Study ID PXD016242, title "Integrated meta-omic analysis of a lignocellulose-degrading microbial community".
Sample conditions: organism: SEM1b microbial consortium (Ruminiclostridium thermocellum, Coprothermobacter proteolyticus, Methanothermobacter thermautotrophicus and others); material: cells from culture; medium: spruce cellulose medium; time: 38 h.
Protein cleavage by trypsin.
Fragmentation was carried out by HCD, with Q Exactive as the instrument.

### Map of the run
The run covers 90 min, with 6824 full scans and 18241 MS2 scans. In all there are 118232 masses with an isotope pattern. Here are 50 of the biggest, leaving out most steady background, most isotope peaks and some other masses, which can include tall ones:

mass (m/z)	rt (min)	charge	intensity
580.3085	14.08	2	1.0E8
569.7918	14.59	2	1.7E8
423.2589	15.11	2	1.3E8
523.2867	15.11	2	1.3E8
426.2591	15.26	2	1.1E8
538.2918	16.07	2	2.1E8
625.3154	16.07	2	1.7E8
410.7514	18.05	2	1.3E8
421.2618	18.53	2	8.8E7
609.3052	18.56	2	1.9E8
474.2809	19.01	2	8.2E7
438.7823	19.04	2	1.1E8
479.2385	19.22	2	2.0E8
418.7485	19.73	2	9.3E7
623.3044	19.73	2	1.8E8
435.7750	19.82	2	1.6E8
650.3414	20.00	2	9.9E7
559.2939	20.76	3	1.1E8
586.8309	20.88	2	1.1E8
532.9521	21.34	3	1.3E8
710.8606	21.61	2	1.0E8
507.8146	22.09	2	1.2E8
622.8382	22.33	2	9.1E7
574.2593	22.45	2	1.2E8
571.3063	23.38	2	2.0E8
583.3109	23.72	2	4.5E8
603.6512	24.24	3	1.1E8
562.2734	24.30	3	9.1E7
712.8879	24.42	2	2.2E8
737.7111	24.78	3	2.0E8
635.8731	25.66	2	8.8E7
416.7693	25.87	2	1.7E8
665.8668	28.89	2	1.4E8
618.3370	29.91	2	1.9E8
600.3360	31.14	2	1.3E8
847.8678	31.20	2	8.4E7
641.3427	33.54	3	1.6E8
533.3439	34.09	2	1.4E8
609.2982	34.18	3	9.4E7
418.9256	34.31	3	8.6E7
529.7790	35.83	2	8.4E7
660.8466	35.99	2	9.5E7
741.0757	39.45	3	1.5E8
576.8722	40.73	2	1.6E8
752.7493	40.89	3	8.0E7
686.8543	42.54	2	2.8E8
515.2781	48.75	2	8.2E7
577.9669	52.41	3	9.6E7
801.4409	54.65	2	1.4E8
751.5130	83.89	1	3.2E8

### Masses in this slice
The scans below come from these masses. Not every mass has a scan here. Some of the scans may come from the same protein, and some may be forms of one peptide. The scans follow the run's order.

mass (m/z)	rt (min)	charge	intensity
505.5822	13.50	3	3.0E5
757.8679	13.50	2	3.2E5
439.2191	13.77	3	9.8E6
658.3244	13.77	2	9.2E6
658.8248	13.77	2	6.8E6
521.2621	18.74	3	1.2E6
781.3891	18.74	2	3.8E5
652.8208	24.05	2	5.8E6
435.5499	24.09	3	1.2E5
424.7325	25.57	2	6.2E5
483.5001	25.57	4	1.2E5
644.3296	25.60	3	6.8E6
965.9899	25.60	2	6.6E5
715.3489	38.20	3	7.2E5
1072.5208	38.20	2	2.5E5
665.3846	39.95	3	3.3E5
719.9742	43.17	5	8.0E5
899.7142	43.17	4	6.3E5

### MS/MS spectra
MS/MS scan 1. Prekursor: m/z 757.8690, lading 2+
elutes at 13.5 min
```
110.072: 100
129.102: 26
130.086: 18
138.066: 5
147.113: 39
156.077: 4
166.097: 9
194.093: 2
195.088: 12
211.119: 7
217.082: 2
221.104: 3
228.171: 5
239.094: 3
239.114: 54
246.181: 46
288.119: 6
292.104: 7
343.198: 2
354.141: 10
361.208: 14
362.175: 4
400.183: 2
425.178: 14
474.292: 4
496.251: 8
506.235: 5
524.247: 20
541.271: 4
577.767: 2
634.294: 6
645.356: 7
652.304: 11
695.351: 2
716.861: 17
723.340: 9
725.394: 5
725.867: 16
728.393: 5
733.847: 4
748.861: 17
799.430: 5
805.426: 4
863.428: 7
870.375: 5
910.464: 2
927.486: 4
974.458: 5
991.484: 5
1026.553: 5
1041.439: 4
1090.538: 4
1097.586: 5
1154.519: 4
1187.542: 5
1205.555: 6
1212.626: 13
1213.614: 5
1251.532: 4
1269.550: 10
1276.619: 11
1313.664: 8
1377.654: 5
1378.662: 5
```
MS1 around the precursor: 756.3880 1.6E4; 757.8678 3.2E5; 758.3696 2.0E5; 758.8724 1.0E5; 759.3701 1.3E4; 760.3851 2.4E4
Interpretation: HTDAVQAM[+15.9949]GNLDVK - very strong
Assigned peaks: Imm-H = 110.072, y1-H2O = 129.102, y1-NH3 = 130.086, y1 = 147.113, a2 = 211.119, internal TD = 217.082, b2-H2O = 221.104, y2-H2O = 228.171, b2 = 239.114, y2 = 246.181, internal TDA = 288.119, y3-H2O = 343.198, b3 = 354.141, y3 = 361.208, b7++ = 362.175, internal GNLD = 400.183, b4 = 425.178, y4 = 474.292, y9++ = 496.251, b5-H2O = 506.235, b5 = 524.247, b11++ = 577.767, b6-H2O = 634.294, y6 = 645.356, b6 = 652.304, a7 = 695.351, b7 = 723.340, p-CH4SO++ = 725.867, y7-CH4SO = 728.393, p-H2O++ = 748.861, y8-CH4SO = 799.430, y8 = 863.428, b8 = 870.375, y9-CH4SO = 927.486, y9-NH3 = 974.458, y9 = 991.484, y10-CH4SO = 1026.553, b10 = 1041.439, b11 = 1154.519, b12-CH4SO = 1205.555, y12-CH4SO = 1212.626, b12-H2O = 1251.532, b12 = 1269.550, y12 = 1276.619, y13-CH4SO = 1313.664

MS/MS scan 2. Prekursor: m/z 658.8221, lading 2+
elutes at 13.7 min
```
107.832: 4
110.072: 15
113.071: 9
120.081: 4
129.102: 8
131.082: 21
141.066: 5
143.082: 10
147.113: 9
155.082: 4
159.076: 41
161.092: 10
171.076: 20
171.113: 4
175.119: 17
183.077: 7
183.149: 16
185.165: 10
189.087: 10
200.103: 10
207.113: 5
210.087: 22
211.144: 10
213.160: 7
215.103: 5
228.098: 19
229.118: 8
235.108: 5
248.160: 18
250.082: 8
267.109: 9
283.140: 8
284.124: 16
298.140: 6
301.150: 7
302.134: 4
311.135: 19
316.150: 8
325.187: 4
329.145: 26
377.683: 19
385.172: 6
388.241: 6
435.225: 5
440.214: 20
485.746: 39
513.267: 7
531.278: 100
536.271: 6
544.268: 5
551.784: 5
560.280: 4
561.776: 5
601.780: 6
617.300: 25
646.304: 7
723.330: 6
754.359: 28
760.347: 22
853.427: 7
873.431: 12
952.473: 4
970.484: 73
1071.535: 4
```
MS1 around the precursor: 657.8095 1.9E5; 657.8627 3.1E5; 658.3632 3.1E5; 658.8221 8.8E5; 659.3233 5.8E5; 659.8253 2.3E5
Interpretation: IDSFVHGGAQER as its M+1 isotope - strong
Assigned peaks: Imm-H = 110.072, Imm-F = 120.081, y1 = 175.119, b2 = 229.118, b3-H2O = 298.140, b3 = 316.150, y7++ = 377.683, y10++ = 544.268, y5 = 560.280, y11++ = 601.780, y6 = 617.300, y7 = 754.359, y8 = 853.427

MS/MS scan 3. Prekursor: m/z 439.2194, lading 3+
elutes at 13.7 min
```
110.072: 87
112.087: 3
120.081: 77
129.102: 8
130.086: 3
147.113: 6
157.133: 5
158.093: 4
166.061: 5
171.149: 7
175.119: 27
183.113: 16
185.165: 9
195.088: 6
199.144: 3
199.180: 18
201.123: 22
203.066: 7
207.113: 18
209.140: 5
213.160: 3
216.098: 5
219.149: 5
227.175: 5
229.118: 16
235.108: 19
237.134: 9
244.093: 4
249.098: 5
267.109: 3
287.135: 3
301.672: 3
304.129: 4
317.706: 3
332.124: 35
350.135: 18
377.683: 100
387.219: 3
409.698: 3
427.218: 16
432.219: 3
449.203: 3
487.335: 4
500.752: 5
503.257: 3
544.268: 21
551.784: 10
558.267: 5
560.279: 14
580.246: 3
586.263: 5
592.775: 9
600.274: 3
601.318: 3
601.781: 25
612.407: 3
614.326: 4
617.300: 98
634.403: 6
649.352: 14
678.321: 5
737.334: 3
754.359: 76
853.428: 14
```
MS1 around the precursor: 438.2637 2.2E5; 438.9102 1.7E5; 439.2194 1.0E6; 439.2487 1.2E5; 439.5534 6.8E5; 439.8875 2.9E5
Interpretation: IDSFVHGGAQER - very strong
Assigned peaks: Imm-H = 110.072, Imm-R-NH3 = 112.087, Imm-F = 120.081, y1-NH3 = 158.093, y1 = 175.119, internal HG = 195.088, a2 = 201.123, internal DS = 203.066, internal SF-CO = 207.113, internal VH-CO = 209.140, b2 = 229.118, internal SF = 235.108, internal VH = 237.134, y2-NH3 = 287.135, internal DSF-H2O = 332.124, internal DSF = 350.135, y7++ = 377.683, y8++ = 427.218, y3 = 432.219, internal DSFV = 449.203, y9++ = 500.752, y4 = 503.257, y10++ = 544.268, y5 = 560.279, y11-H2O++ = 592.775, y6-NH3 = 600.274, y11++ = 601.781, y6 = 617.300, y7-NH3 = 737.334, y7 = 754.359, y8 = 853.428

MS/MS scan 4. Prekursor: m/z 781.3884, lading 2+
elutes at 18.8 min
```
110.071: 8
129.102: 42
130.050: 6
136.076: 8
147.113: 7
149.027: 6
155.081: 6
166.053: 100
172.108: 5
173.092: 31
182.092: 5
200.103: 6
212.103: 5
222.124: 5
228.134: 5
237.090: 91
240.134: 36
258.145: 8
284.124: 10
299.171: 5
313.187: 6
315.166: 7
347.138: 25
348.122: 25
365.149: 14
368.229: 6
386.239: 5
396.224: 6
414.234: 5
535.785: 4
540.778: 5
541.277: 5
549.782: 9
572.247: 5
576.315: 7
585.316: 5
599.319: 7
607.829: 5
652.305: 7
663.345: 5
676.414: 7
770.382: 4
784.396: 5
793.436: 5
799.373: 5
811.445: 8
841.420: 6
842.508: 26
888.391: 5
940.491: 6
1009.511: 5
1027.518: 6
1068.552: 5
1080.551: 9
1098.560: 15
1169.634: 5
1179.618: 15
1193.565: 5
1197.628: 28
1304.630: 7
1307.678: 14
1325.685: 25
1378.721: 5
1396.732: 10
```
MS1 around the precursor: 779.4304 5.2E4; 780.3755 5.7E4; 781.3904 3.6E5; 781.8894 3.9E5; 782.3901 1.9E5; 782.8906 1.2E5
Interpretation: EKGVIFHTDAVQAM[+15.9949] - very strong
Assigned peaks: Imm-H = 110.071, y1 = 166.053, internal QA-CO = 172.108, y2-CH4SO = 173.092, internal QA = 200.103, internal VQ = 228.134, y2 = 237.090, b2-H2O = 240.134, b2 = 258.145, internal AVQ = 299.171, b3 = 315.166, y3-H2O = 347.138, y3-NH3 = 348.122, y3 = 365.149, a4 = 386.239, b4-H2O = 396.224, b4 = 414.234, b10-H2O++ = 540.778, b10-H2O++ isotope = 541.277, b10++ = 549.782, b11++ = 599.319, b12++ = 663.345, b7-H2O = 793.436, b7 = 811.445, y8 = 888.391, b9-H2O = 1009.511, b9 = 1027.518, b10-H2O = 1080.551, b10 = 1098.560, a11 = 1169.634, b11-H2O = 1179.618, b11 = 1197.628, y12 = 1304.630, b12-H2O = 1307.678, b12 = 1325.685, b13-H2O = 1378.721, b13 = 1396.732

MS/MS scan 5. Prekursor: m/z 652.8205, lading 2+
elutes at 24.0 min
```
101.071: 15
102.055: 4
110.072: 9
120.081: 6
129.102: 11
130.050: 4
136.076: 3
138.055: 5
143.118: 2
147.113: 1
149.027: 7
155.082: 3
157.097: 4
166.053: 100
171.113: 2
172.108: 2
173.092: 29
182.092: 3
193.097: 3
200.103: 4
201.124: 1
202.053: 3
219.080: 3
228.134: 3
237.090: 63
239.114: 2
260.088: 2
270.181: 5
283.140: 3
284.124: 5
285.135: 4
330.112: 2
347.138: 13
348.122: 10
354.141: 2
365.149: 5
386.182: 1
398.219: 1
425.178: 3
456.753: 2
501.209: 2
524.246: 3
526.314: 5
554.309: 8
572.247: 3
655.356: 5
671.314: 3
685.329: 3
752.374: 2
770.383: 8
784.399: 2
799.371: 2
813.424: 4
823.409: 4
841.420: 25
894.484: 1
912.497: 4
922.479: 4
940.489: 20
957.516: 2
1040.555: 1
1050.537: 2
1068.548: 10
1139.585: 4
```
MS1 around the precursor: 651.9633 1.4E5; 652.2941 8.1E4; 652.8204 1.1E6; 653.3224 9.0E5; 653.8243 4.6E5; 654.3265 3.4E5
Compared with scan 4, the neutral mass is about 257.14 Da lighter. Shared peaks include that scan's y1, y2 and y3. Shifted by that mass: that scan's b4 to 157.097 (b2 here), b7 to 554.309 (b5 here), b9 to 770.383 (b7 here), b10 to 841.420 (b8 here), b11 to 940.489 (b9 here).
Interpretation: GVIFHTDAVQAM[+15.9949] - very strong
Assigned peaks: Imm-Q = 101.071, y1-CH4SO = 102.055, Imm-H = 110.072, Imm-F = 120.081, a2 = 129.102, internal AV-CO = 143.118, b2 = 157.097, y1 = 166.053, internal AV = 171.113, internal QA-CO = 172.108, y2-CH4SO = 173.092, internal QA = 200.103, y2-H2O = 219.080, internal VQ = 228.134, y2 = 237.090, internal HT = 239.114, b3 = 270.181, internal FH = 285.135, y3-H2O = 347.138, y3-NH3 = 348.122, internal HTD = 354.141, y3 = 365.149, internal FHT = 386.182, internal IFH = 398.219, internal HTDA = 425.178, internal FHTD = 501.209, a5 = 526.314, b5 = 554.309, b6 = 655.356, b7-H2O = 752.374, b7 = 770.383, a8 = 813.424, b8-H2O = 823.409, b8 = 841.420, a9 = 912.497, b9-H2O = 922.479, b9 = 940.489, a10 = 1040.555, b10-H2O = 1050.537, b10 = 1068.548, b11 = 1139.585

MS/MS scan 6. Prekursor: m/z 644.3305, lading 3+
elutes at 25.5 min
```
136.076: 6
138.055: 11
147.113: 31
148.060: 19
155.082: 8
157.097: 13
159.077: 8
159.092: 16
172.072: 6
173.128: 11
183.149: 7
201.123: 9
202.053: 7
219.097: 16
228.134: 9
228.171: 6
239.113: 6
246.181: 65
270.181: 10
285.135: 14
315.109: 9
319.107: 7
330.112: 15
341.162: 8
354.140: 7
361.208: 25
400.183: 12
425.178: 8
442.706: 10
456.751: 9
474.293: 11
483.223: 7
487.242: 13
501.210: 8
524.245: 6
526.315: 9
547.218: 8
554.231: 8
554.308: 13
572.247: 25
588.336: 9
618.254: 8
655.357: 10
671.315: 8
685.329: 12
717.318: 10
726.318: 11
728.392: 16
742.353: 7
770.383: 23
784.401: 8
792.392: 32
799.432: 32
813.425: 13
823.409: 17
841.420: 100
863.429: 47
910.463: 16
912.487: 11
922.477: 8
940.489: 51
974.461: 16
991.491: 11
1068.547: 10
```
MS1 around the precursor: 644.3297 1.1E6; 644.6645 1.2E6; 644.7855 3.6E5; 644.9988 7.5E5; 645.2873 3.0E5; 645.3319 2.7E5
Compared with scan 1, this peptide measures about 416.25 Da heavier. Recurring here: scan 1's y1, y2, y3, y4, y8 and y9. Shifted by that mass: that scan's b2 to 655.357 (b6 here), b3 to 770.383 (b7 here), b4 to 841.420 (b8 here), b5 to 940.489 (b9 here), b6 to 1068.547 (b10 here).
Interpretation: GVIFHTDAVQAM[+15.9949]GNLDVK - very strong
Assigned peaks: y1 = 147.113, b2 = 157.097, internal GN = 172.072, internal VQ = 228.134, y2-H2O = 228.171, internal HT = 239.113, y2 = 246.181, b3 = 270.181, internal FH = 285.135, internal M[+15.9949]GN = 319.107, internal HTD = 354.140, y3 = 361.208, internal GNLD = 400.183, internal HTDA = 425.178, y4 = 474.293, y9-H2O++ = 487.242, internal FHTD = 501.210, a5 = 526.315, b5 = 554.308, y5 = 588.336, b6 = 655.357, y7-CH4SO = 728.392, b7 = 770.383, y7 = 792.392, y8-CH4SO = 799.432, a8 = 813.425, b8-H2O = 823.409, b8 = 841.420, y8 = 863.429, b9-H2O = 922.477, b9 = 940.489, y9-NH3 = 974.461, y9 = 991.491, b10 = 1068.547

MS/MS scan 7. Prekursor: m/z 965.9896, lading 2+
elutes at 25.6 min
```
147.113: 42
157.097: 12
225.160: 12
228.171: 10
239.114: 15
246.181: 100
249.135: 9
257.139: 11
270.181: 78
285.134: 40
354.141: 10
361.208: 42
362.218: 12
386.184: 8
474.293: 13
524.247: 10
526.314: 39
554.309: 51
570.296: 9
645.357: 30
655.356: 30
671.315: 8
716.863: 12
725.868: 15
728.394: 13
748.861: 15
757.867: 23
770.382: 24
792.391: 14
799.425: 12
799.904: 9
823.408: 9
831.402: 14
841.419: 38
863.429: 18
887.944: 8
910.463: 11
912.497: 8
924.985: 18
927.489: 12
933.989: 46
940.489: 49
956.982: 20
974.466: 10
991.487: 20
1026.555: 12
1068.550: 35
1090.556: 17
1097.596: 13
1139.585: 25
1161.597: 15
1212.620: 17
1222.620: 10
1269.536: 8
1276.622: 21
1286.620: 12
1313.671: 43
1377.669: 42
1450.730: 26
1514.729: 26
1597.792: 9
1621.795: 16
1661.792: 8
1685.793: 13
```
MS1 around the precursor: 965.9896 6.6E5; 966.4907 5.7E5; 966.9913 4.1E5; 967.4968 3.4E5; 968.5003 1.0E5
Same neutral mass as scan 6, in a different charge state and at about the same time. The peaks in common include that scan's b10, y1, y2, y3, y4, y7, y8 and y9.
Interpretation: GVIFHTDAVQAM[+15.9949]GNLDVK - very strong
Assigned peaks: y1 = 147.113, b2 = 157.097, y2-H2O = 228.171, internal HT = 239.114, y2 = 246.181, internal FH-CO = 257.139, b3 = 270.181, internal FH = 285.134, internal HTD = 354.141, y3 = 361.208, internal FHT = 386.184, y4 = 474.293, a5 = 526.314, b5 = 554.309, b11++ = 570.296, y6 = 645.357, b6 = 655.356, y14-CH4SO++ = 725.868, y7-CH4SO = 728.394, y14-H2O++ = 748.861, y14++ = 757.867, b7 = 770.382, y7 = 792.391, b8-H2O = 823.408, y15++ = 831.402, b8 = 841.419, y8 = 863.429, y16++ = 887.944, a9 = 912.497, y9-CH4SO = 927.489, p-CH4SO++ = 933.989, b9 = 940.489, p-H2O++ = 956.982, y9-NH3 = 974.466, y9 = 991.487, y10-CH4SO = 1026.555, b10 = 1068.550, y10 = 1090.556, y11-CH4SO = 1097.596, b11 = 1139.585, y11 = 1161.597, y12-CH4SO = 1212.620, b12-CH4SO = 1222.620, y12 = 1276.622, b12 = 1286.620, y13-CH4SO = 1313.671, y13 = 1377.669, y14-CH4SO = 1450.730, y14 = 1514.729, y15-CH4SO = 1597.792, b16-CH4SO = 1621.795, y15 = 1661.792, b16 = 1685.793

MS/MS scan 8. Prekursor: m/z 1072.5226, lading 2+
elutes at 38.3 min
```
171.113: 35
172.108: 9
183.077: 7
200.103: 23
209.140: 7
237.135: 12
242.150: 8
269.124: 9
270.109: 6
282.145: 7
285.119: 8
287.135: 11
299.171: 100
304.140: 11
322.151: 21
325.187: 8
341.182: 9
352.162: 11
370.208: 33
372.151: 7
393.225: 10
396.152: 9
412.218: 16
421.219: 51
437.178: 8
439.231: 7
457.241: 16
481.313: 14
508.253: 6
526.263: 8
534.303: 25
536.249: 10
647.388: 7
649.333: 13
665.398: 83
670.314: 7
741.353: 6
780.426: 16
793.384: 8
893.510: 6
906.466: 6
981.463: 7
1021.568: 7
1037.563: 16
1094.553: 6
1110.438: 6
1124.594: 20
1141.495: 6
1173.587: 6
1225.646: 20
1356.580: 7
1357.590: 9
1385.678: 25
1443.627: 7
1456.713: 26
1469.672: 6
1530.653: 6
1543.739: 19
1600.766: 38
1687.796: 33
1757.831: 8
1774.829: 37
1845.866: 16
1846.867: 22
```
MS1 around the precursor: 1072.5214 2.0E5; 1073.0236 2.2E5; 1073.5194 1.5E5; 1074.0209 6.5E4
Interpretation: GIQASSGSAC[+57.0215]TSGSLDPSHVLL - very strong
Assigned peaks: b2 = 171.113, internal QA-CO = 172.108, internal QA = 200.103, internal HV-CO = 209.140, internal HV = 237.135, internal IQ = 242.150, internal QAS-H2O = 269.124, b3-NH3 = 282.145, internal QAS = 287.135, b3 = 299.171, internal PSH-H2O = 304.140, internal PSH = 322.151, b4 = 370.208, internal PSHV = 421.219, internal DPSH = 437.178, b5-H2O = 439.231, b5 = 457.241, y4 = 481.313, b6-H2O = 526.263, internal PSHVL = 534.303, y6-H2O = 647.388, y6 = 665.398, b8-H2O = 670.314, b9-H2O = 741.353, y7 = 780.426, y8 = 893.510, y10 = 1037.563, y11 = 1124.594, y12 = 1225.646, y13 = 1385.678, y14 = 1456.713, y15 = 1543.739, y16 = 1600.766, y17 = 1687.796, y18 = 1774.829, y19 = 1845.866, y19 isotope = 1846.867

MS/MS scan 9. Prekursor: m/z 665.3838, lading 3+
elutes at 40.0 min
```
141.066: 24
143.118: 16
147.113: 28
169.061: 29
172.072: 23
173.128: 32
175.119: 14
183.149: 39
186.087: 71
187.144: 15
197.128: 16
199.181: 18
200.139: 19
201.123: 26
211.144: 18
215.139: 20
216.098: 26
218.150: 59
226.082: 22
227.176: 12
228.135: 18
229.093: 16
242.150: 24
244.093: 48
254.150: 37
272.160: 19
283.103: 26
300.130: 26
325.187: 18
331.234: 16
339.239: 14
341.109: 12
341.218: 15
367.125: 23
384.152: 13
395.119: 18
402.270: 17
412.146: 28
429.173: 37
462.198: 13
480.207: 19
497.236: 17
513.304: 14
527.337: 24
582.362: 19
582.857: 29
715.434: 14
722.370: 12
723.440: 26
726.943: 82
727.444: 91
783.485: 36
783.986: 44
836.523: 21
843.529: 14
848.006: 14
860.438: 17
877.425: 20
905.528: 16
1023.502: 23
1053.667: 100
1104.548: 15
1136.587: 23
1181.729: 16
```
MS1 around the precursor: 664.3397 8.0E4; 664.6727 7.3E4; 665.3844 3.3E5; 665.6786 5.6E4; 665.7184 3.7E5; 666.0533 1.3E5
Interpretation: ANNEIGTIQPIKELAAIAK - very strong
Assigned peaks: y1 = 147.113, b2-NH3 = 169.061, internal PI-CO = 183.149, b2 = 186.087, internal TI-CO = 187.144, internal TI-H2O = 197.128, y2-H2O = 200.139, y2-NH3 = 201.123, internal PI = 211.144, internal TI = 215.139, internal NE-CO = 216.098, y2 = 218.150, internal NE-H2O = 226.082, internal NN = 229.093, internal IQ = 242.150, internal NE = 244.093, internal IGT-H2O = 254.150, internal IGT = 272.160, b3-NH3 = 283.103, b3 = 300.130, y3 = 331.234, internal PIK = 339.239, y4 = 402.270, b4-NH3 = 412.146, b4 = 429.173, y10++ = 527.337, y11-H2O++ = 582.362, y11-NH3++ = 582.857, y7 = 715.434, y14++ = 726.943, y14++ isotope = 727.444, y15++ = 783.485, y15++ isotope = 783.986, y8 = 843.529, y16++ = 848.006, y10 = 1053.667, y11 = 1181.729

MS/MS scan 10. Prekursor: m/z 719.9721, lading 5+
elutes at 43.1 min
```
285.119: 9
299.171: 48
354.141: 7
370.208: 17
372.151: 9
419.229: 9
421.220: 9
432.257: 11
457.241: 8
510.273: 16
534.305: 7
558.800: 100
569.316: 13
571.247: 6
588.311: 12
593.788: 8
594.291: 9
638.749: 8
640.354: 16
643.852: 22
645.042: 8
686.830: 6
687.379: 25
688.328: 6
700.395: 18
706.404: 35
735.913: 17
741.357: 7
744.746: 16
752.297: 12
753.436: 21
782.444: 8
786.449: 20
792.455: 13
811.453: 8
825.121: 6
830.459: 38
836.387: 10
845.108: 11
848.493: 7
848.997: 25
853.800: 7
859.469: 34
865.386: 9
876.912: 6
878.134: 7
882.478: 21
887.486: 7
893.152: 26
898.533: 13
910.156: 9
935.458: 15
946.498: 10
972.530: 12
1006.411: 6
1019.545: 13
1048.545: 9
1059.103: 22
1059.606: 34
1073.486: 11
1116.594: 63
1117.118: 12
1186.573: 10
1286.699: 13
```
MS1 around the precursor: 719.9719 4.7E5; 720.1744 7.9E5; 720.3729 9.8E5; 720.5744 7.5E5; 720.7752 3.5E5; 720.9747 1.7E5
Against scan 8, this peptide measures about 1451.79 Da heavier. Recurring here: scan 8's b3, b4 and b5.
Interpretation: GIQASSGSAC[+57.0215]TSGSLDPSHVLLAIGLPHEIAHGSLR - very strong
Assigned peaks: b3 = 299.171, b4 = 370.208, internal PSHV = 421.220, y4 = 432.257, b5 = 457.241, y9++ = 510.273, internal PSHVL = 534.305, y10++ = 558.800, y5 = 569.316, y6 = 640.354, y12++ = 643.852, y18+++ = 645.042, b8 = 688.328, y13++ = 700.395, y20+++ = 706.404, y14++ = 735.913, b9-H2O = 741.357, y21+++ = 744.746, y7 = 753.436, y22+++ = 782.444, y15++ = 792.455, y23+++ = 811.453, y24+++ = 830.459, y16++ = 848.997, y25+++ = 859.469, y8 = 882.478, y26+++ = 893.152, y17++ = 898.533, y27+++ = 946.498, y9 = 1019.545, y20++ = 1059.103, y20++ isotope = 1059.606, y10 = 1116.594, y12 = 1286.699

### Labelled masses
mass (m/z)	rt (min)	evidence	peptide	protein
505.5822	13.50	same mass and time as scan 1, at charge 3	HTDAVQAM[+15.9949]GNLDVK	iscS1
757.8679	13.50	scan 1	HTDAVQAM[+15.9949]GNLDVK	iscS1
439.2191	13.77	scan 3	IDSFVHGGAQER	iscS1
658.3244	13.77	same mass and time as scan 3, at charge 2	IDSFVHGGAQER	iscS1
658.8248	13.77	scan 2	IDSFVHGGAQER as its M+1 isotope	iscS1
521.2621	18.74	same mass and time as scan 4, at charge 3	EKGVIFHTDAVQAM[+15.9949]	iscS1
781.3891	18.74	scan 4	EKGVIFHTDAVQAM[+15.9949]	iscS1
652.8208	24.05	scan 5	GVIFHTDAVQAM[+15.9949]	iscS1
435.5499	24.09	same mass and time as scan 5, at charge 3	GVIFHTDAVQAM[+15.9949]	iscS1
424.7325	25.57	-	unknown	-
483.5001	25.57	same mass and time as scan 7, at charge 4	GVIFHTDAVQAM[+15.9949]GNLDVK	iscS1
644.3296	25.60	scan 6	GVIFHTDAVQAM[+15.9949]GNLDVK	iscS1
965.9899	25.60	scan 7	GVIFHTDAVQAM[+15.9949]GNLDVK	iscS1
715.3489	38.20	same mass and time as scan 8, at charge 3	GIQASSGSAC[+57.0215]TSGSLDPSHVLL	iscS1
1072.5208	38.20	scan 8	GIQASSGSAC[+57.0215]TSGSLDPSHVLL	iscS1
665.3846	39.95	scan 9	ANNEIGTIQPIKELAAIAK	iscS1
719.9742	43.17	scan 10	GIQASSGSAC[+57.0215]TSGSLDPSHVLLAIGLPHEIAHGSLR	iscS1
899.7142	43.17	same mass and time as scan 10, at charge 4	GIQASSGSAC[+57.0215]TSGSLDPSHVLLAIGLPHEIAHGSLR	iscS1

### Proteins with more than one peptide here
- Scans 1, 2, 3, 4, 5, 6, 7, 8, 9 and 10: 8 peptides of Cysteine desulfurase IscS (iscS1, L7VQR6, Thermoclostridium stercorarium). These scans cover residues 151-189, 222-233 and 318-353 of its 396 residues.